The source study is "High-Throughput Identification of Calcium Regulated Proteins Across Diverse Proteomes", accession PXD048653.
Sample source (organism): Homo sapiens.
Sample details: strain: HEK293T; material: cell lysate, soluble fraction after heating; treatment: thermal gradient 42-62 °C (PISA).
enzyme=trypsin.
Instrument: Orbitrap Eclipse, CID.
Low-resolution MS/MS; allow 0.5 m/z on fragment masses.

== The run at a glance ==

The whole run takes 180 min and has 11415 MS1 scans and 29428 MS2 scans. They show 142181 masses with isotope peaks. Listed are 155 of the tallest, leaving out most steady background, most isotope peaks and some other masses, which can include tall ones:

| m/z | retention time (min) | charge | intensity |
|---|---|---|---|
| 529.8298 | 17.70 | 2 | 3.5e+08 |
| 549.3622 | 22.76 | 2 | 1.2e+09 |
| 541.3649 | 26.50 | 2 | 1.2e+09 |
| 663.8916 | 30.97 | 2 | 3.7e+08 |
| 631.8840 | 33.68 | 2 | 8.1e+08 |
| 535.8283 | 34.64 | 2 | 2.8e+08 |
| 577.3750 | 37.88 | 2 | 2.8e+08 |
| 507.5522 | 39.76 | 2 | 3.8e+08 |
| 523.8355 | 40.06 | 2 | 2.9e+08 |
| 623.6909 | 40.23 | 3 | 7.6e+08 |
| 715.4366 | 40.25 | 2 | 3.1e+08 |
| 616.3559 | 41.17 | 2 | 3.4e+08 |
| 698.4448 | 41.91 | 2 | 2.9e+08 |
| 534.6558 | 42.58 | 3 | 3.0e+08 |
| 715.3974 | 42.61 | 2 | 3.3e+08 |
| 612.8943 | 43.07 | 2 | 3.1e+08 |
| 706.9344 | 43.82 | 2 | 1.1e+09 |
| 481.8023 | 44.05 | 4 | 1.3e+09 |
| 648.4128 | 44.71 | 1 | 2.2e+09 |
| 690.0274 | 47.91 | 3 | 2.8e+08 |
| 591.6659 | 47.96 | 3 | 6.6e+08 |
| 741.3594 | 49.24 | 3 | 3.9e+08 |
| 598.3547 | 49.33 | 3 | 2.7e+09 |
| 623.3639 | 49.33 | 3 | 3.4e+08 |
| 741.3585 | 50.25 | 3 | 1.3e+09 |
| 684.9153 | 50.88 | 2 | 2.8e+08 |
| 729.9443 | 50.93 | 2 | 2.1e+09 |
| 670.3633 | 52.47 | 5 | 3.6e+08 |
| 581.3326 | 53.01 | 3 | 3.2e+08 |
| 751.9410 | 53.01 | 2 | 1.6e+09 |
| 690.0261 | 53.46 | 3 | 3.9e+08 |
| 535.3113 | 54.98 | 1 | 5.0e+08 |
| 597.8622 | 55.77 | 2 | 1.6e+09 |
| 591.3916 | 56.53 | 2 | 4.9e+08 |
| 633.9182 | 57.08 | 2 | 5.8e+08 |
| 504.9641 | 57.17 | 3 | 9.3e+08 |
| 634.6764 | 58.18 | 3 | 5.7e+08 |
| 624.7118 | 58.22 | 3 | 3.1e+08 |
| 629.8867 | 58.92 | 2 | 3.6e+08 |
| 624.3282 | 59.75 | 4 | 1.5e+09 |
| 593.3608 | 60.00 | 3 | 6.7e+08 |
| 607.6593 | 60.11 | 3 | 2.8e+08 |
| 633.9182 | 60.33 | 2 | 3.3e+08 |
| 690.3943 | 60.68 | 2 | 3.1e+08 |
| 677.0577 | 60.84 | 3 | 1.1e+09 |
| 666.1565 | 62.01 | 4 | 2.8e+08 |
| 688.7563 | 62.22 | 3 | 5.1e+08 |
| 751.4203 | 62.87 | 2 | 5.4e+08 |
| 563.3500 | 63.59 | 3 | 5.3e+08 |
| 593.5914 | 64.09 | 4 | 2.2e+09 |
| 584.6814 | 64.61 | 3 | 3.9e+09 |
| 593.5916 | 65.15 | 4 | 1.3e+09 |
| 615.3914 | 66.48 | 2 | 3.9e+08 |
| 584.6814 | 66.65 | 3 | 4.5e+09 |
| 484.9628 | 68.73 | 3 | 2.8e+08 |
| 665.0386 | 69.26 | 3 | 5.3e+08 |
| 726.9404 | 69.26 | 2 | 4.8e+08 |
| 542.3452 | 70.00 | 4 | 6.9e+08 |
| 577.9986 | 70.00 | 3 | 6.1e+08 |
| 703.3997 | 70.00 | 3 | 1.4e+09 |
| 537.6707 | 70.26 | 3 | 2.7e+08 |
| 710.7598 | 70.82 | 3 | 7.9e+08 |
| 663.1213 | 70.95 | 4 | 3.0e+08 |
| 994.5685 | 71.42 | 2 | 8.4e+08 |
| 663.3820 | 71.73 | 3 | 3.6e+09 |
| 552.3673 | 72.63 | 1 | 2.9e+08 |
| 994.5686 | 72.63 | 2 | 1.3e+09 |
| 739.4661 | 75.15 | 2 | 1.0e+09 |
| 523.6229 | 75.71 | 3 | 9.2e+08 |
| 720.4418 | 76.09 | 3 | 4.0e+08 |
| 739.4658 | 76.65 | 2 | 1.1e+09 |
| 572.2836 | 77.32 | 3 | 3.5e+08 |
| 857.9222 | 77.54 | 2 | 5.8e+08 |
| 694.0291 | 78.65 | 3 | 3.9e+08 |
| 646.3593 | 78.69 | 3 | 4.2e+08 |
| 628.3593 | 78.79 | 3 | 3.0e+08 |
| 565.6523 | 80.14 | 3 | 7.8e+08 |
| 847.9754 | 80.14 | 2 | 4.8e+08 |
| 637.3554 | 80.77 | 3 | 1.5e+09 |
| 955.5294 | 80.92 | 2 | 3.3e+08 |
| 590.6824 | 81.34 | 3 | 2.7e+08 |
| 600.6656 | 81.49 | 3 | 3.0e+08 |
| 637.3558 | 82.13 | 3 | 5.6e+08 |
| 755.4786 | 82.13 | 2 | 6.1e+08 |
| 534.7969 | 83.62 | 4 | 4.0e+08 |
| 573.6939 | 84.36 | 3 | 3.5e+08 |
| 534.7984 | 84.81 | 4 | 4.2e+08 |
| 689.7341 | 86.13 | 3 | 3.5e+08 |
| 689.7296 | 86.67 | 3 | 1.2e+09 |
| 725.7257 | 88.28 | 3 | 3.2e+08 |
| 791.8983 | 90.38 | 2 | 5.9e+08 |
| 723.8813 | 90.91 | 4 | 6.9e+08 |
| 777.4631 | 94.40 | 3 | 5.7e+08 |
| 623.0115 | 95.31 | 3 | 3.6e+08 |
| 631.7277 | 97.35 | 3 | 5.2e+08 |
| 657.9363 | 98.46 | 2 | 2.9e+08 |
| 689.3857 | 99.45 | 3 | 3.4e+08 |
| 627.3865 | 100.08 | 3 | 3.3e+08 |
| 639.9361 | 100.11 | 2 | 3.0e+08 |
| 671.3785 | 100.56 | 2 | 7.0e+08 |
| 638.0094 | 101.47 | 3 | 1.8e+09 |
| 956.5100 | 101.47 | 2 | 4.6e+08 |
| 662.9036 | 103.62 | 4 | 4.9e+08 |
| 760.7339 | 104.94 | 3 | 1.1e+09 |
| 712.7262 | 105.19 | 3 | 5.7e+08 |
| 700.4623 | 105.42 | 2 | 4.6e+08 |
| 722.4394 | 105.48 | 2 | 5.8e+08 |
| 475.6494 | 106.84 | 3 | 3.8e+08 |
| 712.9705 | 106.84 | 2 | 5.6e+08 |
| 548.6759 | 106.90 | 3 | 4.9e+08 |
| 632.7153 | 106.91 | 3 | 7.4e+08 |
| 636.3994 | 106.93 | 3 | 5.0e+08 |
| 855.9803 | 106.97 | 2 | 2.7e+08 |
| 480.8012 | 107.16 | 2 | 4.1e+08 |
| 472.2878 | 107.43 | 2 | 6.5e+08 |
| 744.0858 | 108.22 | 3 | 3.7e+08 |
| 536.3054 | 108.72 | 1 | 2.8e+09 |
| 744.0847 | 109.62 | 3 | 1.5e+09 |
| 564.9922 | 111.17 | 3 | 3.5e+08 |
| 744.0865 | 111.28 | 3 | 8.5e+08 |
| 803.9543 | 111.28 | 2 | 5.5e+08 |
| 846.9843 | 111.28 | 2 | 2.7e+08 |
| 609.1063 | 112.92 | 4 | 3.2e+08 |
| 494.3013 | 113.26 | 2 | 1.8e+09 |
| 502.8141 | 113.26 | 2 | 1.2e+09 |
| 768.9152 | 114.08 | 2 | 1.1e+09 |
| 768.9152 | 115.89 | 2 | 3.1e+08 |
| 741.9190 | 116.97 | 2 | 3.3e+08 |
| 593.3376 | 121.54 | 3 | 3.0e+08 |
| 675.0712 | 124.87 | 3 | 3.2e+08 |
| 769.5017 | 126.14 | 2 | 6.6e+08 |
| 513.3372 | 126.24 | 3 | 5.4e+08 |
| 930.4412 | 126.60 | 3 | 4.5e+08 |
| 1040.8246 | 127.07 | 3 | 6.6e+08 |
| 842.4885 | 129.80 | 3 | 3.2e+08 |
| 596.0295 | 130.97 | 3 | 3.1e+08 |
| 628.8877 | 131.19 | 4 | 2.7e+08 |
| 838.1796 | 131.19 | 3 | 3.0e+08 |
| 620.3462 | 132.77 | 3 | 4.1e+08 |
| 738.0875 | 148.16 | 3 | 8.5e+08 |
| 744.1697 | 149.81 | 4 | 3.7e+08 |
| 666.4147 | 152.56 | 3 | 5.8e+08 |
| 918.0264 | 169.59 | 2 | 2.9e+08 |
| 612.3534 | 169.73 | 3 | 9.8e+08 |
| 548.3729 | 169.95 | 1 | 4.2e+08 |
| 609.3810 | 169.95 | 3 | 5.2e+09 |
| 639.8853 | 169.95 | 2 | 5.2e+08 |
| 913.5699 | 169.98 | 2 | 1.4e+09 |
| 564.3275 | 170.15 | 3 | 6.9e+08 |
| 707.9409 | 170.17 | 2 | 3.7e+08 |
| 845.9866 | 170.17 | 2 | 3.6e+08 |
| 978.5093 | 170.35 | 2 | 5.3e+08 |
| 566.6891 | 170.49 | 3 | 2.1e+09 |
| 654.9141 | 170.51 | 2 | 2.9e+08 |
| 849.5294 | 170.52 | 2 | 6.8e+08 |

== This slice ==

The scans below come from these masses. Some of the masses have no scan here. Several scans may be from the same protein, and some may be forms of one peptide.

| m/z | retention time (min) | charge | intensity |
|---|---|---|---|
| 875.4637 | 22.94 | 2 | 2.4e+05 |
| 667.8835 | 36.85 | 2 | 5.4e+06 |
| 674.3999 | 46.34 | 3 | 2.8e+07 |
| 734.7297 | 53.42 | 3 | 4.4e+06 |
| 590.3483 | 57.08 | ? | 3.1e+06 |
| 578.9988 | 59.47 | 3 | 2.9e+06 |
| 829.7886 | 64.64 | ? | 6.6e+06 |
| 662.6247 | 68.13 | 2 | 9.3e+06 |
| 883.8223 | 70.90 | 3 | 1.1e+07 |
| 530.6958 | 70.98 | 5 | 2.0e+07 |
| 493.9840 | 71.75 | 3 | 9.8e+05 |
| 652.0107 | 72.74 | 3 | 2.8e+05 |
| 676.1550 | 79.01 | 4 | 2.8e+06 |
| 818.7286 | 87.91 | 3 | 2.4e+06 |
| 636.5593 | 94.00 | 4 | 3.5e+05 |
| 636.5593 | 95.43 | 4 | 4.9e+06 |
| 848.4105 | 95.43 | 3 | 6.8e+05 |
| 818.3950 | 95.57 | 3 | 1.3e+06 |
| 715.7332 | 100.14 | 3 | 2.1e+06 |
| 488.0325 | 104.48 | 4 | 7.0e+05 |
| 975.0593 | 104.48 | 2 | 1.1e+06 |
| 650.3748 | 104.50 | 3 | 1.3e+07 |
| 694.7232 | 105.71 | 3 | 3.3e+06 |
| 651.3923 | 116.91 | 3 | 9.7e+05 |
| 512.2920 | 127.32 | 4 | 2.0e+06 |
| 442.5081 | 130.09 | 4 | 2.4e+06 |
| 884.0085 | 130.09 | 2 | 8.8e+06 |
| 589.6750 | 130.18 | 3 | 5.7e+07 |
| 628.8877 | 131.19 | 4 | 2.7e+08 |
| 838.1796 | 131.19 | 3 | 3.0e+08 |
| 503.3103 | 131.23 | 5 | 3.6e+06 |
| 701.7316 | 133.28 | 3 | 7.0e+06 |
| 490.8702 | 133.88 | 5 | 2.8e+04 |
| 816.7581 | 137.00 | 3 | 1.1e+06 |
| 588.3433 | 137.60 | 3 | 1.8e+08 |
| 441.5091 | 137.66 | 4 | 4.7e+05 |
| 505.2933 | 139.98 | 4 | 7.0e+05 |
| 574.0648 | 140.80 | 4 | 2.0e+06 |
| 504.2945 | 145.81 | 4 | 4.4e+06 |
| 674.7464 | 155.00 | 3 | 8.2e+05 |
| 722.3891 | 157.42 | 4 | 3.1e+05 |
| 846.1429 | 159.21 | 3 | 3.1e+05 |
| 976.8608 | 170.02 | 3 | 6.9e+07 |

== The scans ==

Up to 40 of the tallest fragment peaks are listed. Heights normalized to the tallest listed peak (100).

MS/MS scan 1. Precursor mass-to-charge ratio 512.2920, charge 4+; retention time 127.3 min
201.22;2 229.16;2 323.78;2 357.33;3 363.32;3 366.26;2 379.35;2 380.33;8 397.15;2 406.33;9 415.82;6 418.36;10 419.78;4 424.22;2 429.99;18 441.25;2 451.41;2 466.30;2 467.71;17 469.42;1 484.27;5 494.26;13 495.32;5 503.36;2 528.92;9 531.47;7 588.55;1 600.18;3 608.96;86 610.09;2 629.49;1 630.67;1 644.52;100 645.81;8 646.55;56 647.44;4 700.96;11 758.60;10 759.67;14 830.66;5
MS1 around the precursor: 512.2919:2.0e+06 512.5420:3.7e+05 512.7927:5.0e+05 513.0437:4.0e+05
Best match: [+304.2071]-LLDIAC[+57.0215]W[+31.9898]IHHK[+304.2071]
How sure: 90%
Alternative assignments: none
Protein: Cathepsin D (CTSD, P07339)
Assigned peaks: y7^2+ = 644.52, y6^2+ = 608.96, b3 = 646.55, y7^3+ = 429.99, y8^3+ = 467.71, b4 = 759.67, y8^2+ = 700.96, y9^2+ = 758.60, b1 = 418.36, y6^3+ = 406.33, y5^2+ = 528.92, b4^2+ = 380.33, b2 = 531.47, b5^2+ = 415.82, b5 = 830.66, y4^2+ = 419.78, b3 iso1 = 647.44, y3^2+ = 363.32, y1 = 451.41

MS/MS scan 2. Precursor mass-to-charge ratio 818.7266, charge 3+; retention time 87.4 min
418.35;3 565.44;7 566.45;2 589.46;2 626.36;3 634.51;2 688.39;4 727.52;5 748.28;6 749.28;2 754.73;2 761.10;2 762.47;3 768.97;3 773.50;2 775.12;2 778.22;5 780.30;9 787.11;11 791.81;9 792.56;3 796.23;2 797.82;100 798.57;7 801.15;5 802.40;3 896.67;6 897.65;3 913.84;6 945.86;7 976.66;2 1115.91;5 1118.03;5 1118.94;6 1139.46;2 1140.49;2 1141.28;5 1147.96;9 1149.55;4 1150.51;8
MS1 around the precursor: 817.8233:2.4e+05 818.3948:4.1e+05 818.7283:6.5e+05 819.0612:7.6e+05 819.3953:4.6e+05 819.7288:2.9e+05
Best match: [+304.2071]-IM[+15.9949]QVNGWDMTMVTHDQAR picked at isotope +1
How sure: 35%
Alternative assignments: something unlisted, 65%
Protein: Tax1-binding protein 3 (TAX1BP3, O14907), if the peptide is right
Assigned peaks: b2 = 565.44, y6 = 727.52, b7 = 1149.55, b4 = 792.56, y5 = 626.36, b1 = 418.35, b2 iso1 = 566.45

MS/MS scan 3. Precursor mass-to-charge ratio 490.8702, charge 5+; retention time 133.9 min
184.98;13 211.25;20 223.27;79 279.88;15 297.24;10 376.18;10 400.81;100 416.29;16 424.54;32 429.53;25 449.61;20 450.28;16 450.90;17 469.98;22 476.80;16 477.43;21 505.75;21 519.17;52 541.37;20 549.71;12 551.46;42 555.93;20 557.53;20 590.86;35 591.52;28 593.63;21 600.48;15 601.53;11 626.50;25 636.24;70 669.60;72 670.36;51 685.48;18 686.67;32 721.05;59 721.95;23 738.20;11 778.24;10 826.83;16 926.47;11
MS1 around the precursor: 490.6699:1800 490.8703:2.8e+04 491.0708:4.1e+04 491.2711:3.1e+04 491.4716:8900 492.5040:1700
Best match: [+304.2071]-N[+0.9840]HQDPLAVAYHLIIDNRR
How sure: 80%
Alternative assignments: [+304.2071]-NHQ[+0.9840]DPLAVAYHLIIDNRR, 10%
The fragments leave the site open.
Protein: 5'-AMP-activated protein kinase catalytic subunit alpha-1 (PRKAA1, Q13131)
Assigned peaks for the leading candidate: b4^2+ or y9^3+ = 400.81, y3^2+ = 223.27, b15^3+ = 669.60, y10^2+ = 636.24, y12^2+ = 721.05, y14^3+ = 551.46, b8^2+ = 590.86, y10^3+ = 424.54, b9^2+ = 626.50, b6^2+ = 505.75, b13^3+ = 593.63, b7^2+ = 541.37, b12^3+ = 555.93, y11^2+ or b3 = 685.48, y7^2+ = 450.28, y9^2+ = 600.48

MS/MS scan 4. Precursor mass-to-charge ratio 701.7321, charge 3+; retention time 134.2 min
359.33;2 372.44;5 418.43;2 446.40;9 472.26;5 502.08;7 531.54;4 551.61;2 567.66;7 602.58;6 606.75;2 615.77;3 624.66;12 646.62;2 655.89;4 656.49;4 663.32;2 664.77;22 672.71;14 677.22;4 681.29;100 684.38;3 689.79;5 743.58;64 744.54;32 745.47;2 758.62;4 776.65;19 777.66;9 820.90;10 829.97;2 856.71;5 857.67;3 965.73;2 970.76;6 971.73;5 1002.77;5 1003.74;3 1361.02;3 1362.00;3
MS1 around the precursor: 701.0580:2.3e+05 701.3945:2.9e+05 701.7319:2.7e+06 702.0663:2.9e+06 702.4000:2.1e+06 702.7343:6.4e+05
Best match: [+304.2071]-IIASSPEMNLPTVSALR
How sure: 99%
Alternative assignments: none
Protein: Pyrroline-5-carboxylate reductase 2 (PYCR2, Q96C36)
Assigned peaks: b10^2+ = 681.29, y7 = 743.58, y7 iso1 = 744.54, y12^2+ = 664.77, b5 = 776.65, b9^2+ = 624.66, b13-18^2+ = 820.90, b5 iso1 = 777.66, y4 = 446.40, b8^2+ = 567.66, y9 = 970.76, b3 = 602.58, y7^2+ = 372.44, b7 = 1002.77, y8 = 856.71, b5-18 = 758.62, b2 = 531.54, y8 iso1 = 857.67, b10 = 1361.02, b10 iso1 = 1362.00, b7 iso1 = 1003.74, y6 = 646.62, b1 = 418.43, y10^2+ = 551.61, y3 = 359.33

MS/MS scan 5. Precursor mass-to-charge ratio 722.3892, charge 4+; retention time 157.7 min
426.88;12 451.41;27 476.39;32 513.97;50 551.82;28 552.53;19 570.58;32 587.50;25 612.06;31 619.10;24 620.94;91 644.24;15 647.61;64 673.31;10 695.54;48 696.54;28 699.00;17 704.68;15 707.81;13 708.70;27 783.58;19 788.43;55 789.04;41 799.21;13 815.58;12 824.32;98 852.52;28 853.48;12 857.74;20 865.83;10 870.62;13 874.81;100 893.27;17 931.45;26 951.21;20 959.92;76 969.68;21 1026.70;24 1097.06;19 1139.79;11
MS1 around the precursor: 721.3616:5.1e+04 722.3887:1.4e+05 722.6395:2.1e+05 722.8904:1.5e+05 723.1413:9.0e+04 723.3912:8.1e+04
Best match: [+304.2071]-SDIYSVGITAC[+57.0215]ELANGHVPFK[+304.2071]
How sure: 99%
Alternative assignments: none
Protein: STE20-related kinase adapter protein alpha (STRADA, Q7RTN6)
Assigned peaks: y13^2+ = 874.81, y12^2+ = 824.32, y15^2+ = 959.92, b10-18^2+ = 647.61, y11^2+ = 788.43, y3 = 695.54, b8^2+ = 570.58, y3 iso1 = 696.54, b5-18 = 852.52, y10^2+ = 708.70, y1 = 451.41, y5 or y14^2+ = 931.45, y8^2+ = 587.50, b7 = 1026.70, b6 = 969.68, b13^2+ = 857.74, b4 = 783.58, b14^2+ = 893.27, y9^2+ = 644.24, b5 = 870.62, b5-18 iso1 = 853.48, b8 = 1139.79, y16^3+ = 673.31

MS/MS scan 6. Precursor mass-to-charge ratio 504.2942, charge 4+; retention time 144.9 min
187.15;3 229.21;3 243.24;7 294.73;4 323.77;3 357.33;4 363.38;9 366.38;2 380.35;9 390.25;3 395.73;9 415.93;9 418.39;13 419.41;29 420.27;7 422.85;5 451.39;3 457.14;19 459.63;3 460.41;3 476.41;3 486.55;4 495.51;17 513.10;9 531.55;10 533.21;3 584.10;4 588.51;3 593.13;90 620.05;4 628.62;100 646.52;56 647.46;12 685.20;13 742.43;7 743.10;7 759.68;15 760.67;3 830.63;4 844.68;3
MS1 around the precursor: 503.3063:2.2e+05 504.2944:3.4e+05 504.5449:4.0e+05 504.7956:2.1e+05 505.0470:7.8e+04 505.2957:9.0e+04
Compared with scan 1, this peptide measures about 31.99 Da lighter. The peaks in common include scan 1's b2, b3, b4, b4^2+, b5, b5^2+, y1 and y3^2+. Shifted by that mass, divided by the ion's charge: that scan's y5^2+ to 513.10, y6^2+ to 593.13, y6^3+ to 395.73, y7^2+ to 628.62, y7^3+ to 419.41.
Best match: [+304.2071]-LLDIAC[+57.0215]WIHHK[+304.2071]
How sure: 99%
Alternative assignments: none
Protein: Cathepsin D (CTSD, P07339)
Assigned peaks: y7^2+ = 628.62, y6^2+ = 593.13, b3 = 646.52, y7^3+ = 419.41, y8^3+ = 457.14, y9^3+ = 495.51, b4 = 759.68, y8^2+ = 685.20, b1 = 418.39, b3 iso1 = 647.46, b2 = 531.55, b5^2+ = 415.93, b4^2+ = 380.35, y6^3+ = 395.73, y5^2+ = 513.10, y3^2+ = 363.38, y9^2+ = 742.43, b5 = 830.63, b4 iso1 = 760.67, y2 = 588.51, y1 = 451.39

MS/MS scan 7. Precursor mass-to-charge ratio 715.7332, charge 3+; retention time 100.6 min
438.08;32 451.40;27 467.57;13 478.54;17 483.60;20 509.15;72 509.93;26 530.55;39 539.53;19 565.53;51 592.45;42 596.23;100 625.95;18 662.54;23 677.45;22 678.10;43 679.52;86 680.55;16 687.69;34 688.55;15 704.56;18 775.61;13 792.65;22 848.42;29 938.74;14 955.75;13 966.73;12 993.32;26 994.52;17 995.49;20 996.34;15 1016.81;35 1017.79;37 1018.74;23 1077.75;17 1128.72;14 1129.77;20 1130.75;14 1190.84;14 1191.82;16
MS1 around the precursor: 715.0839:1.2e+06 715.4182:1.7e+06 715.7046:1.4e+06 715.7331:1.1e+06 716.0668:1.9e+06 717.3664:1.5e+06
Best match: [+304.2071]-GTEPPFSGIYLNNK[+304.2071]
How sure: 99%
Alternative assignments: none
Protein: Methionine-R-sulfoxide reductase B2, mitochondrial (MSRB2, Q9Y3D2)
Assigned peaks: b9^2+ = 596.23, y3 = 679.52, y2 = 565.53, b3 = 592.45, b8-18^2+ = 530.55, y1 = 451.40, y3-17 = 662.54, y4 = 792.65, b10^2+ = 677.45, b8^2+ = 539.53, y5^2+ = 478.54, b8 = 1077.75, b9 = 1190.84, y5 = 955.75, y4-17 = 775.61

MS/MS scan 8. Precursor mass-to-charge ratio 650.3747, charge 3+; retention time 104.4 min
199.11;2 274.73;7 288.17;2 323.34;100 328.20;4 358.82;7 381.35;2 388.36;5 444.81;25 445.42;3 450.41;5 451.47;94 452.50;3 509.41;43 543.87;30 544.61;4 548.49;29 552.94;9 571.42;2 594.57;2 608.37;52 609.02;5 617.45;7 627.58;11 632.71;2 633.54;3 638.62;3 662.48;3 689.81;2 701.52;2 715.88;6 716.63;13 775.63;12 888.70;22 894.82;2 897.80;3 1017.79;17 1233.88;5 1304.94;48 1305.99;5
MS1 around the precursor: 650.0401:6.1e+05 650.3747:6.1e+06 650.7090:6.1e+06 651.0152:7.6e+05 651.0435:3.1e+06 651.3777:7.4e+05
Best match: [+304.2071]-VEELIESEAPPK[+304.2071]
How sure: 99%
Alternative assignments: none
Protein: Protein ARK2N (ARK2N, Q96B23)
Assigned peaks: y3^2+ = 323.34, y1 = 451.47, b8-18^2+ = 608.37, b9 = 1304.94, b6^2+ = 509.41, b7-18^2+ = 543.87, y2 = 548.49, b5^2+ = 444.81, b5 = 888.70, b6 = 1017.79, y4 = 716.63, b4 = 775.63, y3-18 = 627.58, b7^2+ = 552.94, y4^2+ = 358.82, b8^2+ = 617.45, b4^2+ = 388.36, b8 = 1233.88, b9 iso1 = 1305.99, y1 iso1 = 452.50, b3 = 662.48, b10^2+ = 701.52

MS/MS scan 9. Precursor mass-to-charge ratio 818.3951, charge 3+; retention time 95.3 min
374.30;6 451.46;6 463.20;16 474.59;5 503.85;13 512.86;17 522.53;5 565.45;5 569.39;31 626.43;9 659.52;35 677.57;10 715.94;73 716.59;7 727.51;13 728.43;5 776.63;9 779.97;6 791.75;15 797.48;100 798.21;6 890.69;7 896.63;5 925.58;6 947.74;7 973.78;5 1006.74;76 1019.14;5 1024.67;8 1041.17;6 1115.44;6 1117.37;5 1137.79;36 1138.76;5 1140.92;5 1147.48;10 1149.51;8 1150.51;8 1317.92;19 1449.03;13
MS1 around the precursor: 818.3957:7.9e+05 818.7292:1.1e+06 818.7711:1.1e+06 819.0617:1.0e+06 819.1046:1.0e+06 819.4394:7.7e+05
Best match: [+304.2071]-IMQVNGWDM[+15.9949]TMVTHDQAR
How sure: 45%
Alternative assignments: [+304.2071]-IMQVNGWDMTM[+15.9949]VTHDQAR, 40%
The fragments leave the site open.
Protein: Tax1-binding protein 3 (TAX1BP3, O14907)
Assigned peaks for the leading candidate: b3-18 = 659.52, y6 = 727.51, b3 = 677.57, b4 = 776.63, y5 = 626.43, b5 = 890.69, b6 = 947.74, y3 = 374.30, y6 iso1 = 728.43

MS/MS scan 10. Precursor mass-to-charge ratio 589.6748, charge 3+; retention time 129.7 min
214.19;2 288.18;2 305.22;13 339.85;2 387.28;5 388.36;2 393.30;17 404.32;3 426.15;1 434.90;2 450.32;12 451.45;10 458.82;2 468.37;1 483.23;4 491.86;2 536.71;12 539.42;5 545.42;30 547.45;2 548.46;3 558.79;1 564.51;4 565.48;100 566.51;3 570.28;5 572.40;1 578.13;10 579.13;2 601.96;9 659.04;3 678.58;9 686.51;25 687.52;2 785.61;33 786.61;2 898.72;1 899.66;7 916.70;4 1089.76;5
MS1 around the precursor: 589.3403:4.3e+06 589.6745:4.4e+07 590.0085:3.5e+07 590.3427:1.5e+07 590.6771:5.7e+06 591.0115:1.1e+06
Best match: [+304.2071]-YAFVNW[+3.9949]INK[+304.2071]
How sure: 90%
Alternative assignments: none
Protein: Plastin-3 (PLS3, P13797) (or a close relative)
Assigned peaks: y2 = 565.48, b4 = 785.61, b6^2+ = 545.42, b3 = 686.51, b4^2+ = 393.30, b6-18^2+ = 536.71, b5^2+ = 450.32, y1 = 451.45, b7^2+ = 601.96, y3 = 678.58, b5 = 899.66, b6 = 1089.76, b2 = 539.42, b8^2+ = 659.04, y2 iso1 = 566.51, y2-17 = 548.46, y5^2+ = 491.86, y4^2+ = 434.90, b4 iso1 = 786.61, b3 iso1 = 687.52, b1 = 468.37

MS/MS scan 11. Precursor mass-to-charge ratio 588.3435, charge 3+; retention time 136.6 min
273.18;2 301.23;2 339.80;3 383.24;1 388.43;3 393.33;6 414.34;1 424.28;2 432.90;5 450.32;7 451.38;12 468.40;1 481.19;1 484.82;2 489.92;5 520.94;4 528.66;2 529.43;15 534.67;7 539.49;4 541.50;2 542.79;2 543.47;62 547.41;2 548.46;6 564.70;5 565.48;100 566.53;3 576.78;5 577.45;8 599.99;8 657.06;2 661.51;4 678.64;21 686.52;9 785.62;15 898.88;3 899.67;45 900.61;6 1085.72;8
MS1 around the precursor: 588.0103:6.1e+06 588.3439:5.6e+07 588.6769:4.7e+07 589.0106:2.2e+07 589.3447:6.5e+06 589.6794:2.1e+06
Compared with scan 10, the neutral mass is about 3.99 Da lighter. Recurring here: scan 10's b3, b4, b4^2+, b5, b5^2+, y1, y2 and y3. Moved by the same mass, divided by the ion's charge: scan 10's b6 to 1085.72, b6^2+ to 543.47, b7^2+ to 599.99, b8^2+ to 657.06, y4^2+ to 432.90.
Best match: [+304.2071]-YAFVNWINK[+304.2071]
How sure: 99%
Alternative assignments: none
Protein: Plastin-3 (PLS3, P13797) (or a close relative)
Assigned peaks: y2 = 565.48, b6^2+ = 543.47, b5 = 899.67, y3 = 678.64, b4 = 785.62, y1 = 451.38, b3 = 686.52, b6 = 1085.72, b7^2+ = 599.99, b5^2+ = 450.32, b4^2+ = 393.33, y2-17 = 548.46, b5 iso1 = 900.61, y4^2+ = 432.90, y5^2+ = 489.92, y3-17 = 661.51, y2 iso1 = 566.53, y3^2+ = 339.80, y2-18 = 547.41, b8^2+ = 657.06, b1 = 468.40

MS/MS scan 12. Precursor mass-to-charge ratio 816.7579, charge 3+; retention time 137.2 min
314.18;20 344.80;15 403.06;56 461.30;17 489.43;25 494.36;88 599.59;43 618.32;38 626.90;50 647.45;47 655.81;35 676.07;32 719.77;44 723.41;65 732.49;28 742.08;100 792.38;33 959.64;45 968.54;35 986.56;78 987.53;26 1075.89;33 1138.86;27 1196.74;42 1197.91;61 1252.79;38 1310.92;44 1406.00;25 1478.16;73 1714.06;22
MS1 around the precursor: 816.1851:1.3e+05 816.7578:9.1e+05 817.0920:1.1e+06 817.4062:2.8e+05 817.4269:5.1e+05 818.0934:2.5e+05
Best match: [+304.2071]-ALESSFAQNPLPLDEELDR
How sure: 90%
Alternative assignments: none
Protein: Zinc fingers and homeoboxes protein 3 (ZHX3, Q9H4I2)
Assigned peaks: y8 = 986.56, y3 = 403.06, b9^2+ = 626.90, y11 = 1310.92, y12^2+ = 719.77, y10 = 1196.74, b9 = 1252.79, b3 = 618.32, y11^2+ = 655.81, b5 = 792.38, b8 = 1138.86, y8 iso1 = 987.53, b2 = 489.43, a2 = 461.30

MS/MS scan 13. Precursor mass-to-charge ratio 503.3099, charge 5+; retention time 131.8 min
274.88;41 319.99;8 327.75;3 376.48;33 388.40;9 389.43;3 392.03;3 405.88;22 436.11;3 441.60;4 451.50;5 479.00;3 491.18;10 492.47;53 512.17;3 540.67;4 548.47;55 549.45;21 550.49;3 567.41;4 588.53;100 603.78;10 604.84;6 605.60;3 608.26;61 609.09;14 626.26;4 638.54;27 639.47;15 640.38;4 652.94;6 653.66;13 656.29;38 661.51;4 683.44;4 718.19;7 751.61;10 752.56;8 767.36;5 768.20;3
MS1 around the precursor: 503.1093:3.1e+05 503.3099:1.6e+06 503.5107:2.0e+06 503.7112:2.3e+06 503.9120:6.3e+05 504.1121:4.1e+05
Best match: [+304.2071]-VYALPEDLVEVK[+304.2071]PK[+304.2071]
How sure: 99%
Alternative assignments: none
Protein: Plastin-3 (PLS3, P13797)
Assigned peaks: y2 = 548.47, y2^2+ = 274.88, a1 = 376.48, b3 = 638.54, b3 iso1 = 639.47, b4 = 751.61, b8^2+ = 603.78, y3^2+ = 491.18, y1 = 451.50, b2 = 567.41

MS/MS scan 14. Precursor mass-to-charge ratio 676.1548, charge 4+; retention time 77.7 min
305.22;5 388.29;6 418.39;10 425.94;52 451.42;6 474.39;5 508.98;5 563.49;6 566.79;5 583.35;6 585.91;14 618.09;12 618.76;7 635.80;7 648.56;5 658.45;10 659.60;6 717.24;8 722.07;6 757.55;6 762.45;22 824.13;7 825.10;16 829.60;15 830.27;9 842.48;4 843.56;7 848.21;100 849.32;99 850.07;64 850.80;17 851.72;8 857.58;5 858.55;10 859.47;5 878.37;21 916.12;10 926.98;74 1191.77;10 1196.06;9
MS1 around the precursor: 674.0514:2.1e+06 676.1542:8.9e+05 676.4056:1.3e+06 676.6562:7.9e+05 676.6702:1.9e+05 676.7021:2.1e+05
Best match: [+304.2071]-LK[+304.2071]PPPQASFTSNAFRK[+304.2071]
How sure: 90%
Alternative assignments: none
Protein: Ashwin (C2orf49, Q9BVC5)
Assigned peaks: y14^2+ = 926.98, b2^2+ or y8^3+ = 425.94, y15^3+ = 762.45, y13^2+ = 878.37, b2 = 850.80, y12^2+ or b10-18^2+ = 829.60, y13^3+ = 585.91, y14^3+ = 618.09, b1 = 418.39, b2 iso1 = 851.72, y10^2+ = 717.24, b6^2+ = 635.80, y1 = 451.42, b3^2+ = 474.39

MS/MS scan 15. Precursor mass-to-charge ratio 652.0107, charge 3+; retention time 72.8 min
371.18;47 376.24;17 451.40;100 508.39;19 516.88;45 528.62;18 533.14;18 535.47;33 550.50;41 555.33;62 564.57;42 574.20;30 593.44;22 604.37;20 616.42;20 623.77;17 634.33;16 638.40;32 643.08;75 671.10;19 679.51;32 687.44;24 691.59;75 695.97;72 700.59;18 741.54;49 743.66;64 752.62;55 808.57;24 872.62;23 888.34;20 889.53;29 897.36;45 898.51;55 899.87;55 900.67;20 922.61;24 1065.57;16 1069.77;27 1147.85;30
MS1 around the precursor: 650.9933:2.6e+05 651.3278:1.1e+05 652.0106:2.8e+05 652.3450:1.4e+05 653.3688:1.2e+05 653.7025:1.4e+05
Best match: [+304.2071]-WIHMC[+57.0215]NEDIK[+304.2071]
How sure: 99%
Alternative assignments: none
Protein: Conserved oligomeric Golgi complex subunit 1 (COG1, Q8WTW3)
Assigned peaks: y1 = 451.40, b8^2+ = 695.97, b9^2+ = 752.62, b3 = 741.54, b5^2+ = 516.88, y2 = 564.57, b7^2+ = 638.40, y3 = 679.51, b6^2+ = 574.20, y5 = 922.61, y4 = 808.57, b4 = 872.62, b2 = 604.37, y6-17 = 1065.57

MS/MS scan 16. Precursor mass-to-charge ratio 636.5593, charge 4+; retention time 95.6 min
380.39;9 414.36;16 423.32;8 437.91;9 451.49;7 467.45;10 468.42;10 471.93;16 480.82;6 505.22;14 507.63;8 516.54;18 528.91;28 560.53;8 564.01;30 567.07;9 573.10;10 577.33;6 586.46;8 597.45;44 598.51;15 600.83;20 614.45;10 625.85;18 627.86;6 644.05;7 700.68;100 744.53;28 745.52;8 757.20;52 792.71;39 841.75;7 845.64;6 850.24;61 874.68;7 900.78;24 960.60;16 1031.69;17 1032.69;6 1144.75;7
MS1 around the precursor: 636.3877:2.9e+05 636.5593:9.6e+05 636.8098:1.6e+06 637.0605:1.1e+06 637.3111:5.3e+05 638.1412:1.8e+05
Best match: [+304.2071]-YEFTDALLC[+57.0215]HDDELEGRR
How sure: 99%
Alternative assignments: none
Protein: Prolyl 3-hydroxylase OGFOD1 (OGFOD1, Q8N543)
Assigned peaks: y11^2+ = 700.68, y14^2+ = 850.24, y12^2+ = 757.20, b2 = 597.45, y13^2+ = 792.71, y9^2+ = 564.01, y13^3+ = 528.91, b3 = 744.53, y15^2+ = 900.78, y15^3+ = 600.83, b6^2+ = 516.54, b6 = 1031.69, b5 = 960.60, b2 iso1 = 598.51, y12^3+ = 505.22, y11^3+ = 467.45, b7^2+ = 573.10, y7^2+ = 437.91, y14^3+ = 567.07, y6^2+ = 380.39, b3 iso1 = 745.52, y7 = 874.68, b7 = 1144.75, b6 iso1 = 1032.69, b5^2+ = 480.82, b4 = 845.64

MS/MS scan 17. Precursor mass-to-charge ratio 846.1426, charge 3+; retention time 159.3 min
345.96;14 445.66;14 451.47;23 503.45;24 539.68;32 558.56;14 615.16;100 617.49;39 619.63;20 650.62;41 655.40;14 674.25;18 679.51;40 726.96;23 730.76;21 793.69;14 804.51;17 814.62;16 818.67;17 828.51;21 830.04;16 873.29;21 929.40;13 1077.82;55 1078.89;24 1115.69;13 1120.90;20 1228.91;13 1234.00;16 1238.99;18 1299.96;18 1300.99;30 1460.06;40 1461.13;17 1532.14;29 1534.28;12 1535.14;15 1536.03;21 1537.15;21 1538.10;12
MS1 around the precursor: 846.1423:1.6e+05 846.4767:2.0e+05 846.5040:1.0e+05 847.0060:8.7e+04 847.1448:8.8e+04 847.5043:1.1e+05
Best match: [+304.2071]-QAIVGDINIAC[+57.0215]PGMLDLK[+304.2071]
How sure: 90%
Alternative assignments: none
Protein: Acyl-CoA-binding domain-containing protein 7 (ACBD7, Q8N6N7)
Assigned peaks: b9^2+ = 615.16, y7 = 1077.82, b10^2+ = 650.62, b11 = 1460.06, y3 = 679.51, b3 = 617.49, y7^2+ = 539.68, y7 iso1 = 1078.89, y1 = 451.47, b11^2+ = 730.76, y11 = 1536.03, y11 iso1 = 1537.15, b14^2+ = 873.29, y8^2+ = 619.63, b10 = 1299.96, b11 iso1 = 1461.13, b8^2+ = 558.56, b8 = 1115.69, b9 = 1228.91

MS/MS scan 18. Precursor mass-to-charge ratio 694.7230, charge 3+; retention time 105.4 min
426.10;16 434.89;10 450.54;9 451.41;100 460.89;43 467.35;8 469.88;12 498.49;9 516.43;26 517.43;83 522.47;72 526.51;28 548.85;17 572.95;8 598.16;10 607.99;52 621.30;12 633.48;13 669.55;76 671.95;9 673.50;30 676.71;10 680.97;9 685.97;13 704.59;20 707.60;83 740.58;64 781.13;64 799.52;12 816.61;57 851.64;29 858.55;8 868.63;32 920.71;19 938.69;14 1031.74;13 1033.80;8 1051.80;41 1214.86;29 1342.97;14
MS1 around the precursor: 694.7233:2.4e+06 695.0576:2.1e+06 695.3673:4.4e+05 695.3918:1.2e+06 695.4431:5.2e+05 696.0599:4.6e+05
Best match: [+304.2071]-SAGLAFSLYQAM[+15.9949]AK[+304.2071]
How sure: 99%
Alternative assignments: none
Protein: Serpin H1 (SERPINH1, P50454)
Assigned peaks: y1 = 451.41, b8-18^2+ = 517.43, b11^2+ = 707.60, y3 = 669.55, y2 = 522.47, b12^2+ = 781.13, y4 = 740.58, b13^2+ = 816.61, b9^2+ = 607.99, b7-18^2+ = 460.89, b8 = 1051.80, y5 = 868.63, b6 = 851.64, b9 = 1214.86, b8^2+ = 526.51, y6^2+ = 516.43, b5 = 704.59, b10 = 1342.97, b7 = 938.69, b4 = 633.48, y6 = 1031.74, b7^2+ = 469.88, y5^2+ = 434.89, y9-18^2+ = 680.97, b10^2+ = 671.95, y7^2+ = 572.95

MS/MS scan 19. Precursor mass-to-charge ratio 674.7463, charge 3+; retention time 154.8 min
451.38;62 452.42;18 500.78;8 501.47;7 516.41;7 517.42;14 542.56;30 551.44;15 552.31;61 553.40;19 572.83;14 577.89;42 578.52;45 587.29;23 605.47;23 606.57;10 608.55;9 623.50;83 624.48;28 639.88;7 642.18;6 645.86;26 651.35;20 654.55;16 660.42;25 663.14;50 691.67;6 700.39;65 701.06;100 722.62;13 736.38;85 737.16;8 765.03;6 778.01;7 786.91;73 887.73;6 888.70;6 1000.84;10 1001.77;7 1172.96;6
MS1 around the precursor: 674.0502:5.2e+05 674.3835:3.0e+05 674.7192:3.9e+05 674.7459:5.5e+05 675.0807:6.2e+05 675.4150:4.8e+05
Best match: [+304.2071]-VLPSWLTAQVATK[+304.2071]
How sure: 99%
Alternative assignments: none
Protein: Cell cycle regulator of non-homologous end joining (CYREN, Q9BWK5)
Assigned peaks: b11^2+ = 736.38, y3 = 623.50, b12^2+ = 786.91, b10^2+ = 700.39, y1 = 451.38, y2 = 552.31, b8-18^2+ = 577.89, b7-18^2+ = 542.56, y3 iso1 = 624.48, b8^2+ = 587.29, y3-18 = 605.47, b9^2+ = 651.35, y2 iso1 = 553.40, y1 iso1 = 452.42, b7^2+ = 551.44, b2 = 517.42, y4 = 722.62, y3-18 iso1 = 606.57, b6 = 1000.84, b6^2+ = 500.78, b6 iso1 = 1001.77, b10-18^2+ = 691.67, b5 = 887.73, b8 = 1172.96, b9-18^2+ = 642.18

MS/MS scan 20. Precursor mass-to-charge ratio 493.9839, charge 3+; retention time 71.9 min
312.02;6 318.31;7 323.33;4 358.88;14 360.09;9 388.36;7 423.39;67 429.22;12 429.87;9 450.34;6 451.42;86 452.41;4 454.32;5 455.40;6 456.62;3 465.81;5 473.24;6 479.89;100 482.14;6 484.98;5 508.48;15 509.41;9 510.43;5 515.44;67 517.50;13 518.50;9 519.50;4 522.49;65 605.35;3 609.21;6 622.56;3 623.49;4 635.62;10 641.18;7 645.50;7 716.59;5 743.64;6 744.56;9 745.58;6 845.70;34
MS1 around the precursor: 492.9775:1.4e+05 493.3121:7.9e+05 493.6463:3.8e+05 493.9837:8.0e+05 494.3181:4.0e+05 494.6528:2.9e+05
Best match: [+304.2071]-VLQAELAK[+304.2071]
How sure: 99%
Alternative assignments: none
Protein: G kinase-anchoring protein 1 (GKAP1, Q5VSY0)
Assigned peaks: b6^2+ = 479.89, y1 = 451.42, b7^2+ = 515.44, b5^2+ = 423.39, y2 = 522.49, b5 = 845.70, b4^2+ = 358.88, b2 = 517.50, y3 = 635.62, b3 = 645.50, y3^2+ = 318.31, b4 = 716.59, y1 iso1 = 452.41

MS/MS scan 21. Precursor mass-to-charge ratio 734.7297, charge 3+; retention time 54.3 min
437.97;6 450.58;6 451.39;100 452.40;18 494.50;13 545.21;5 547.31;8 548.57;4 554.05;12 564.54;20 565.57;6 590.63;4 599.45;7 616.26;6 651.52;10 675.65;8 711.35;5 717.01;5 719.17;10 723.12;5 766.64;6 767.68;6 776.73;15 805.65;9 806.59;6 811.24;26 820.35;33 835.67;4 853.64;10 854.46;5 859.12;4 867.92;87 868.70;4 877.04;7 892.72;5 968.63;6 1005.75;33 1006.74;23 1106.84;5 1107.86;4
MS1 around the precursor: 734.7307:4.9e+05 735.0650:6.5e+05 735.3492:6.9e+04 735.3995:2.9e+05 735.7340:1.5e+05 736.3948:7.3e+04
Best match: [+304.2071]-VDSQASITQDSDSIK[+304.2071]
How sure: 99%
Alternative assignments: none
Protein: Nipped-B-like protein (NIPBL, Q6KC79)
Assigned peaks: y1 = 451.39, b14-18^2+ = 867.92, b7 = 1005.75, b13^2+ = 820.35, b13-18^2+ = 811.24, b7 iso1 = 1006.74, y2 = 564.54, y1 iso1 = 452.40, b12^2+ = 776.73, b7-18^2+ = 494.50, b8^2+ = 554.05, b11^2+ = 719.17, y5 = 853.64, y3 = 651.52, b5 = 805.65, b10^2+ = 675.65, y8^2+ = 599.45, y4 = 766.64, b5 iso1 = 806.59, y2 iso1 = 565.57, y6 = 968.63, b8 = 1106.84, b6 = 892.72, y5 iso1 = 854.46, b8 iso1 = 1107.86, y5-18 = 835.67

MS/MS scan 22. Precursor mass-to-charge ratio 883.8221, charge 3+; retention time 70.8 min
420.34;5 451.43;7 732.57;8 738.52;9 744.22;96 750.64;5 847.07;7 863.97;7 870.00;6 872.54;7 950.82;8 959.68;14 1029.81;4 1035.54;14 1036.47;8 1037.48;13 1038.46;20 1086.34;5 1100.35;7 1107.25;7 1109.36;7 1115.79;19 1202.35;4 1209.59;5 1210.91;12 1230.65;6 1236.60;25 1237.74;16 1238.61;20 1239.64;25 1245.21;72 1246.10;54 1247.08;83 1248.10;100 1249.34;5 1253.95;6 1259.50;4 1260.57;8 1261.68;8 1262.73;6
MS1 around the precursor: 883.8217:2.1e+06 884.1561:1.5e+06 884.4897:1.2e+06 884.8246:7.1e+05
Best match: [+304.2071]-DVGRPQPGRENFQNWLK[+304.2071]
How sure: 90%
Alternative assignments: none
Protein: Transgelin-2 (TAGLN2, P37802)
Assigned peaks: y16^3+ = 744.22, y7-17 = 1236.60, y16^2+ = 1115.79, y7-17 iso1 = 1237.74, y13^2+ = 959.68, y14^2+ or b7-17 = 1037.48, b4 or y3-18 = 732.57, b14^2+ or y13-18^2+ = 950.82, y1 = 451.43, b16^2+ = 1100.35, y11^2+ = 847.07, b1 = 420.34, y3 = 750.64

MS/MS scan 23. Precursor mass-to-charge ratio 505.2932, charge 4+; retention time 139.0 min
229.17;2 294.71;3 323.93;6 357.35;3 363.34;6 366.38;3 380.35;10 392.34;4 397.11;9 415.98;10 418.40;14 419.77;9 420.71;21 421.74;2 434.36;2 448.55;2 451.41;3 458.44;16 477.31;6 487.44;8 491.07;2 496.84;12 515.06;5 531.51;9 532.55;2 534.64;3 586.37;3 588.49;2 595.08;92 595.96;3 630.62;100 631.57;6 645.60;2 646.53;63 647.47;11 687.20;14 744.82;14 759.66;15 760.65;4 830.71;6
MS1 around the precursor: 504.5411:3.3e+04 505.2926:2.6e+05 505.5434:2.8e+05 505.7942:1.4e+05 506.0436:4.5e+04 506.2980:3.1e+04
Relative to scan 6, this peptide measures about 4.00 Da heavier. The peaks in common include scan 6's b3, b4, b4^2+, b5, b5^2+, y1, y2 and y3^2+. Moved by the same mass, divided by the ion's charge: that scan's y5^2+ to 515.06, y6^2+ to 595.08, y6^3+ to 397.11, y7^2+ to 630.62, y7^3+ to 420.71.
Best match: [+304.2071]-LLDIAC[+57.0215]W[+3.9949]IHHK[+304.2071]
How sure: 90%
Alternative assignments: none
Protein: Cathepsin D (CTSD, P07339)
Assigned peaks: y7^2+ = 630.62, y6^2+ = 595.08, b3 = 646.53, y7^3+ = 420.71, y8^3+ = 458.44, b4 = 759.66, y9^2+ = 744.82, b1 = 418.40, y8^2+ = 687.20, y9^3+ = 496.84, b5^2+ = 415.98, b4^2+ = 380.35, b2 = 531.51, y6^3+ = 397.11, y3^2+ = 363.34, b5 = 830.71, y5^2+ = 515.06, b4 iso1 = 760.65, y1 = 451.41, y2 = 588.49, b2 iso1 = 532.55, y1-17 = 434.36

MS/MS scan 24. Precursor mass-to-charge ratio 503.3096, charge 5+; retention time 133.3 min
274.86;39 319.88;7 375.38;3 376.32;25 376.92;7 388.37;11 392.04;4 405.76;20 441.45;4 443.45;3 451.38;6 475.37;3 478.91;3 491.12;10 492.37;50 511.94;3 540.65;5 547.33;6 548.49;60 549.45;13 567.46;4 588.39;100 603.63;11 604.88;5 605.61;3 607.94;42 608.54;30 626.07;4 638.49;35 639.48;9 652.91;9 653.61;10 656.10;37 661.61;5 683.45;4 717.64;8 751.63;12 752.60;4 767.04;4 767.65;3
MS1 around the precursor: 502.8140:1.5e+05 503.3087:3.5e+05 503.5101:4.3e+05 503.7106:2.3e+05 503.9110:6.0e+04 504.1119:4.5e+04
The same precursor as scan 13, but 2 min later. The peaks in common include scan 13's b2, b3, b4, b8^2+, y1, y2, y2^2+ and y3^2+.
Best match: [+304.2071]-VYALPEDLVEVK[+304.2071]PK[+304.2071]
How sure: 99%
Alternative assignments: none
Protein: Plastin-3 (PLS3, P13797)
Assigned peaks: y10^3+ = 588.39, y2 = 548.49, y2^2+ = 274.86, b3 = 638.49, a1 or b4^2+ = 376.32, b4 = 751.63, b8^2+ = 603.63, y3^2+ = 491.12, b3 iso1 = 639.48, b9^2+ = 652.91, b10^2+ = 717.64, y1 = 451.38, b4 iso1 = 752.60, b11^2+ = 767.04, b2 = 567.46

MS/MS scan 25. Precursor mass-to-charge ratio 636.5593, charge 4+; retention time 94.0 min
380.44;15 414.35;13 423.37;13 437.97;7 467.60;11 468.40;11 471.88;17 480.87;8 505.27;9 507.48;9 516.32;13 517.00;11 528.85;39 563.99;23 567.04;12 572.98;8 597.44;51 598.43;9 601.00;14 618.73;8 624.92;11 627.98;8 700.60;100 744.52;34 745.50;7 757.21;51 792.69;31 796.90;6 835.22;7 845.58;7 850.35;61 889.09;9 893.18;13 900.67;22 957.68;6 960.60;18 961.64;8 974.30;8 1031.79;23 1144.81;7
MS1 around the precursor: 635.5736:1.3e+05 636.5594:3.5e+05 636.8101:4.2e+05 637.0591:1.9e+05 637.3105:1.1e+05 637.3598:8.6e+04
Same precursor as scan 16, but 2 min earlier. The peaks in common include that scan's y12^2+, y12^3+, y13^2+, y13^3+, y14^2+, y14^3+, y15^2+ and y15^3+.
Best match: [+304.2071]-YEFTDALLC[+57.0215]HDDELEGRR
How sure: 99%
Alternative assignments: none
Protein: Prolyl 3-hydroxylase OGFOD1 (OGFOD1, Q8N543)
Assigned peaks: y11^2+ = 700.60, y14^2+ = 850.35, b2 = 597.44, y12^2+ = 757.21, y13^3+ = 528.85, b3 = 744.52, y13^2+ = 792.69, y9^2+ = 563.99, y15^2+ = 900.67, b5 = 960.60, y6^2+ = 380.44, y15^3+ = 601.00, b12^2+ = 893.18, b6^2+ = 516.32, b4^2+ = 423.37, y14^3+ = 567.04, y11^3+ = 467.60, y12^3+ = 505.27, b2 iso1 = 598.43, b7^2+ = 572.98, y16^2+ = 974.30, b5^2+ = 480.87, b5 iso1 = 961.64, y7^2+ = 437.97, b4 = 845.58, b7 = 1144.81, b3 iso1 = 745.50, b13^2+ = 957.68

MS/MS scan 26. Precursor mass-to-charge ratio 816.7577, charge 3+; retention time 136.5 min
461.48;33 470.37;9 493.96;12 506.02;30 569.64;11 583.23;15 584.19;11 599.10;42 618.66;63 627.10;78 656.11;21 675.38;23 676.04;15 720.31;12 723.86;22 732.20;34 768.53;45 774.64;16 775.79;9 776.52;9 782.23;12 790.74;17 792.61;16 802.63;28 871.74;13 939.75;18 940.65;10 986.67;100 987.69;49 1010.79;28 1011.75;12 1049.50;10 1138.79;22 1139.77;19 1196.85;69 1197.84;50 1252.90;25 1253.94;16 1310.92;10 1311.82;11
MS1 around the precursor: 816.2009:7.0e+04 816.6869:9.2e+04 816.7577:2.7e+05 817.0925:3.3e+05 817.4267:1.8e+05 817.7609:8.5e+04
Same precursor as scan 12. Shared peaks include that scan's b5, b8, b9, b9^2+, y8, y10, y11 and y11^2+.
Best match: [+304.2071]-ALESSFAQNPLPLDEELDR
How sure: 90%
Alternative assignments: none
Protein: Zinc fingers and homeoboxes protein 3 (ZHX3, Q9H4I2)
Assigned peaks: y8 = 986.67, b9^2+ = 627.10, y10 = 1196.85, b3 = 618.66, y10 iso1 = 1197.84, y8 iso1 = 987.69, y10^2+ = 599.10, b11^2+ = 732.20, a2 = 461.48, b7^2+ = 506.02, b7 = 1010.79, b9 = 1252.90, b8 = 1138.79, y11^2+ = 656.11, b8 iso1 = 1139.77, b6 = 939.75, b5-18 = 774.64, b9 iso1 = 1253.94, b5 = 792.61, b7 iso1 = 1011.75, y8^2+ = 493.96, y12^2+ = 720.31, b6 iso1 = 940.65, y11 = 1310.92, y6 = 776.52, b5-18 iso1 = 775.79

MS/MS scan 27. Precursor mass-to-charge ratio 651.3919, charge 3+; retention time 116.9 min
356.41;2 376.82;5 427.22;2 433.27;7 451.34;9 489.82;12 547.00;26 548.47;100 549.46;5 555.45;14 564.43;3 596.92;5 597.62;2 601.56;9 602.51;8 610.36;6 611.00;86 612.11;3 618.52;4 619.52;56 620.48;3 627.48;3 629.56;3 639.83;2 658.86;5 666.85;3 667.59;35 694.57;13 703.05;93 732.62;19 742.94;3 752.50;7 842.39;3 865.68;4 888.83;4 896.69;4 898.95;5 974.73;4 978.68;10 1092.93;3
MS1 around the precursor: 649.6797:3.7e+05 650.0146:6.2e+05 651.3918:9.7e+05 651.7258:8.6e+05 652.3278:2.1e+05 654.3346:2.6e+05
Best match: [+304.2071]-YFHLLNQIAPK[+304.2071]
How sure: 99%
Alternative assignments: none
Protein: Plastin-3 (PLS3, P13797) (or a close relative)
Assigned peaks: y2 = 548.47, b9^2+ = 703.05, b7^2+ = 611.00, y3 = 619.52, b8^2+ = 667.59, b6^2+ = 547.00, y4 = 732.62, b5^2+ = 489.82, b5 = 978.68, y1 = 451.34, b3 = 752.50, y2 iso1 = 549.46, b3^2+ = 376.82, y6 = 974.73, b4 = 865.68, y3 iso1 = 620.48

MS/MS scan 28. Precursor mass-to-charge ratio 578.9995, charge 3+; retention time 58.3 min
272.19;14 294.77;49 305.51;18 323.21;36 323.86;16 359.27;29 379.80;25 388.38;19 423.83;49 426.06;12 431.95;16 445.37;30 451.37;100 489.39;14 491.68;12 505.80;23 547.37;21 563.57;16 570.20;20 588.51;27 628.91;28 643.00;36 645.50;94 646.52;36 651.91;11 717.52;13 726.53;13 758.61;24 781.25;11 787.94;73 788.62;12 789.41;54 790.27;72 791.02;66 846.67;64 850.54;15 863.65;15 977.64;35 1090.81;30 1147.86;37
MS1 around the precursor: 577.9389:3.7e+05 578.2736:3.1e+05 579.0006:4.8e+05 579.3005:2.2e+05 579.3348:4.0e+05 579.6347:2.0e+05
Best match: [+304.2071]-NQVAEMLGHK[+304.2071]
How sure: 99%
Alternative assignments: none
Protein: WD repeat-containing protein 62 (WDR62, O43379)
Assigned peaks: y1 = 451.37, y3 = 645.50, b5 = 846.67, y2^2+ = 294.77, b5^2+ = 423.83, b8 = 1147.86, b9^2+ = 643.00, b6 = 977.64, b7 = 1090.81, y5^2+ = 445.37, y2 = 588.51, y4^2+ = 379.80, y4 = 758.61, b2 = 547.37, b6^2+ = 489.39, b4 = 717.52

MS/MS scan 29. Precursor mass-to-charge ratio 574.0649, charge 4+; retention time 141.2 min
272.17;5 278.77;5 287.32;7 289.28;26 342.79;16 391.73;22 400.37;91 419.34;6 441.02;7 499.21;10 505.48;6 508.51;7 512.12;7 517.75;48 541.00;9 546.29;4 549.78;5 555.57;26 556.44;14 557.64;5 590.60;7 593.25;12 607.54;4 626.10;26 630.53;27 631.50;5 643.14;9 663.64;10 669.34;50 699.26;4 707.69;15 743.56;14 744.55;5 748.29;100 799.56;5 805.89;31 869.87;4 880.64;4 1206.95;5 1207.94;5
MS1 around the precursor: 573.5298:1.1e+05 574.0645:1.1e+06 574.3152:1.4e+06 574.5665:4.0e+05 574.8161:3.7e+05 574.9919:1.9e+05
Best match: [+304.2071]-NHQDPLAVAYHLIIDNR
How sure: 99%
Alternative assignments: none
Protein: 5'-AMP-activated protein kinase catalytic subunit alpha-1 (PRKAA1, Q13131)
Assigned peaks: y13^2+ = 748.29, b4^2+ = 400.37, b15^3+ = 669.34, b11^3+ = 517.75, y14^2+ = 805.89, y5 = 630.53, y2 = 289.28, b12^3+ = 555.57, b9^2+ or y16^3+ = 626.10, b3^2+ = 342.79, b10^2+ = 707.69, y6 = 743.56, b13^3+ = 593.25, y13^3+ = 499.21, b7^2+ = 541.00, y11^2+ = 643.14, b8^2+ = 590.60, y7^2+ = 441.02, b1 = 419.34, b6^2+ = 505.48, b2^2+ = 278.77, b4 = 799.56, y6 iso1 = 744.55, y2-17 = 272.17, y5 iso1 = 631.50, y10^2+ = 607.54, y7 = 880.64, y15^2+ = 869.87

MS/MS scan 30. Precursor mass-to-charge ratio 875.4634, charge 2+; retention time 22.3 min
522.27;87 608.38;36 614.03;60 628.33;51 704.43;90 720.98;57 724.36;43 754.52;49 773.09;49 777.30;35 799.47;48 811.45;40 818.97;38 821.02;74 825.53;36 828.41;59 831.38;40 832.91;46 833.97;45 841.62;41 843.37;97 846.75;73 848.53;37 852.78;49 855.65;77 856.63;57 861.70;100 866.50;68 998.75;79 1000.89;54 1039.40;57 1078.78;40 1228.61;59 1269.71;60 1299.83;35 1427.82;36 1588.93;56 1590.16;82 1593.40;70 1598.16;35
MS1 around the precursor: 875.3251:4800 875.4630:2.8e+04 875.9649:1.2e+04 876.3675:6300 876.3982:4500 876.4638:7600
Best match: [+304.2071]-SESETSTMAAK[+304.2071]
How sure: 90%
Alternative assignments: none
Protein: Protein ARK2N (ARK2N, Q96B23)
Assigned peaks: y2 = 522.27, prec-18^2+ = 866.50, b9 = 1228.61, y4 = 724.36, y5 = 825.53, b3 = 608.38

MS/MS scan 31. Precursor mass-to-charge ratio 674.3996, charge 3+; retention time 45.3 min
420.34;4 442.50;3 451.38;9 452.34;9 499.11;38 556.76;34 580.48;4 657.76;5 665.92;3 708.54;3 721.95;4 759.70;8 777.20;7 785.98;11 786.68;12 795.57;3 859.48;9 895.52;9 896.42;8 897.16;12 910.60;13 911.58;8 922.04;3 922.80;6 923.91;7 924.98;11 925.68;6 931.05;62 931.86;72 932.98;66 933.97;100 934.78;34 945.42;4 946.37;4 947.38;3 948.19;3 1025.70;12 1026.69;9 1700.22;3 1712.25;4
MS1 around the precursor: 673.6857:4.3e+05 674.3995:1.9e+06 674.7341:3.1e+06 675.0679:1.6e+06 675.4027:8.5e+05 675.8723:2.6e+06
Best match: [+304.2071]-FQQSDDLK[+304.2071]K[+304.2071]
How sure: 99%
Alternative assignments: none
Protein: Prolyl 3-hydroxylase OGFOD1 (OGFOD1, Q8N543)
Assigned peaks: y3^2+ = 499.11, y4^2+ = 556.76, b5 = 910.60, b6 = 1025.70, y1 = 451.38, b6 iso1 = 1026.69, b5 iso1 = 911.58, y6^2+ = 657.76, b2 = 580.48, b4 = 795.57, b3 = 708.54, y2^2+ = 442.50

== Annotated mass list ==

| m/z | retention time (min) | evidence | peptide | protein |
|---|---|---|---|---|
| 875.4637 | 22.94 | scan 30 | [+304.2071]-SESETSTMAAK[+304.2071] | ARK2N |
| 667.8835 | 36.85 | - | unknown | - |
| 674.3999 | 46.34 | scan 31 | [+304.2071]-FQQSDDLK[+304.2071]K[+304.2071] | OGFOD1 |
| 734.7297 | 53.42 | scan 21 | [+304.2071]-VDSQASITQDSDSIK[+304.2071] | NIPBL |
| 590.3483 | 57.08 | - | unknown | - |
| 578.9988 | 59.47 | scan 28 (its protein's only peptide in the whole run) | [+304.2071]-NQVAEMLGHK[+304.2071] | WDR62 (rests on one peptide) |
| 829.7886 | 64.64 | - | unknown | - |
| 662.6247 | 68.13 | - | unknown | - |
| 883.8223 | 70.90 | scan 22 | [+304.2071]-DVGRPQPGRENFQNWLK[+304.2071] | TAGLN2 |
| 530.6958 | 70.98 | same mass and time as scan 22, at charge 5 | [+304.2071]-DVGRPQPGRENFQNWLK[+304.2071] | TAGLN2 |
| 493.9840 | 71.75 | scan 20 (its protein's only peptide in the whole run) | [+304.2071]-VLQAELAK[+304.2071] | GKAP1 (rests on one peptide) |
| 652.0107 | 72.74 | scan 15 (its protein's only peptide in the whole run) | [+304.2071]-WIHMC[+57.0215]NEDIK[+304.2071] | COG1 (rests on one peptide) |
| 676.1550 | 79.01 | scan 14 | [+304.2071]-LK[+304.2071]PPPQASFTSNAFRK[+304.2071] | C2orf49 |
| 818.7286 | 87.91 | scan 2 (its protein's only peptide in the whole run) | [+304.2071]-IM[+15.9949]QVNGWDMTMVTHDQAR picked at isotope +1 (only a guess) | TAX1BP3, if the peptide is right (rests on one peptide) |
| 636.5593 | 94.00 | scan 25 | [+304.2071]-YEFTDALLC[+57.0215]HDDELEGRR | OGFOD1 |
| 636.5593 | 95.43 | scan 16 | [+304.2071]-YEFTDALLC[+57.0215]HDDELEGRR | OGFOD1 |
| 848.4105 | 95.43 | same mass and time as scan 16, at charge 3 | [+304.2071]-YEFTDALLC[+57.0215]HDDELEGRR | OGFOD1 |
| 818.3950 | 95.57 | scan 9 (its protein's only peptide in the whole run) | [+304.2071]-IMQVNGWDM[+15.9949]TMVTHDQAR (site uncertain) | TAX1BP3 (rests on one peptide) |
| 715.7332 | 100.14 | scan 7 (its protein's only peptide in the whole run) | [+304.2071]-GTEPPFSGIYLNNK[+304.2071] | MSRB2 (rests on one peptide) |
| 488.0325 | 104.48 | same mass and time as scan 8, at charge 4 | [+304.2071]-VEELIESEAPPK[+304.2071] | ARK2N |
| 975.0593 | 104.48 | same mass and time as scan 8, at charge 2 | [+304.2071]-VEELIESEAPPK[+304.2071] | ARK2N |
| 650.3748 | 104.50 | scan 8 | [+304.2071]-VEELIESEAPPK[+304.2071] | ARK2N |
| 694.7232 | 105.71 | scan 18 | [+304.2071]-SAGLAFSLYQAM[+15.9949]AK[+304.2071] | SERPINH1 |
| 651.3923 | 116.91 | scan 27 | [+304.2071]-YFHLLNQIAPK[+304.2071] | PLS3 (or a close relative) |
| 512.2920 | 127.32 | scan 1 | [+304.2071]-LLDIAC[+57.0215]W[+31.9898]IHHK[+304.2071] | CTSD |
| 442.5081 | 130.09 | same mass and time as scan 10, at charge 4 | [+304.2071]-YAFVNW[+3.9949]INK[+304.2071] | PLS3 (or a close relative) |
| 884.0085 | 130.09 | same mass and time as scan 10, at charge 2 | [+304.2071]-YAFVNW[+3.9949]INK[+304.2071] | PLS3 (or a close relative) |
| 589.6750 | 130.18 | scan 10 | [+304.2071]-YAFVNW[+3.9949]INK[+304.2071] | PLS3 (or a close relative) |
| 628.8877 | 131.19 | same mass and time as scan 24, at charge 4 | [+304.2071]-VYALPEDLVEVK[+304.2071]PK[+304.2071] | PLS3 |
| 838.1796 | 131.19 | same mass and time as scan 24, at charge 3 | [+304.2071]-VYALPEDLVEVK[+304.2071]PK[+304.2071] | PLS3 |
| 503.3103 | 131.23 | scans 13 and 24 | [+304.2071]-VYALPEDLVEVK[+304.2071]PK[+304.2071] | PLS3 |
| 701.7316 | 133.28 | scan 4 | [+304.2071]-IIASSPEMNLPTVSALR | PYCR2 |
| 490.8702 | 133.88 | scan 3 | [+304.2071]-N[+0.9840]HQDPLAVAYHLIIDNRR (site uncertain) | PRKAA1 |
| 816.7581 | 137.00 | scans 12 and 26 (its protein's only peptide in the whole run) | [+304.2071]-ALESSFAQNPLPLDEELDR | ZHX3 (rests on one peptide) |
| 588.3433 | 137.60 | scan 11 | [+304.2071]-YAFVNWINK[+304.2071] | PLS3 (or a close relative) |
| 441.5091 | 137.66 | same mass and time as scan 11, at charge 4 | [+304.2071]-YAFVNWINK[+304.2071] | PLS3 (or a close relative) |
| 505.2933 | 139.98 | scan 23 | [+304.2071]-LLDIAC[+57.0215]W[+3.9949]IHHK[+304.2071] | CTSD |
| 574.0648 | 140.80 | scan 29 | [+304.2071]-NHQDPLAVAYHLIIDNR | PRKAA1 |
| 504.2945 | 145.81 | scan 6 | [+304.2071]-LLDIAC[+57.0215]WIHHK[+304.2071] | CTSD |
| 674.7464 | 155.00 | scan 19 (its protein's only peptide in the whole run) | [+304.2071]-VLPSWLTAQVATK[+304.2071] | CYREN (rests on one peptide) |
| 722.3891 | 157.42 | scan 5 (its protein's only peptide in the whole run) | [+304.2071]-SDIYSVGITAC[+57.0215]ELANGHVPFK[+304.2071] | STRADA (rests on one peptide) |
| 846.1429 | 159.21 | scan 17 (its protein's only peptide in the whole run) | [+304.2071]-QAIVGDINIAC[+57.0215]PGMLDLK[+304.2071] | ACBD7 (rests on one peptide) |
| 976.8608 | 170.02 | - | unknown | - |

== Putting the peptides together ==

- Scans 3 and 29: 2 peptides of 5'-AMP-activated protein kinase catalytic subunit alpha-1 (PRKAA1, Q13131). These scans cover residues 326-343 of its 559 residues.
- Scans 8 and 30: 2 peptides of Protein ARK2N (ARK2N, Q96B23). These scans cover residues 10-21 and 145-155 of its 404 residues.
- Scans 10, 11, 13, 24 and 27: 3 peptides of Plastin-3 (PLS3, P13797). These scans cover residues 127-135, 302-312 and 600-613 of its 630 residues. 2 of the peptides could also come from a close relative.
- Scans 16, 25 and 31: 2 peptides of Prolyl 3-hydroxylase OGFOD1 (OGFOD1, Q8N543). These scans cover residues 98-106 and 146-163 of its 542 residues.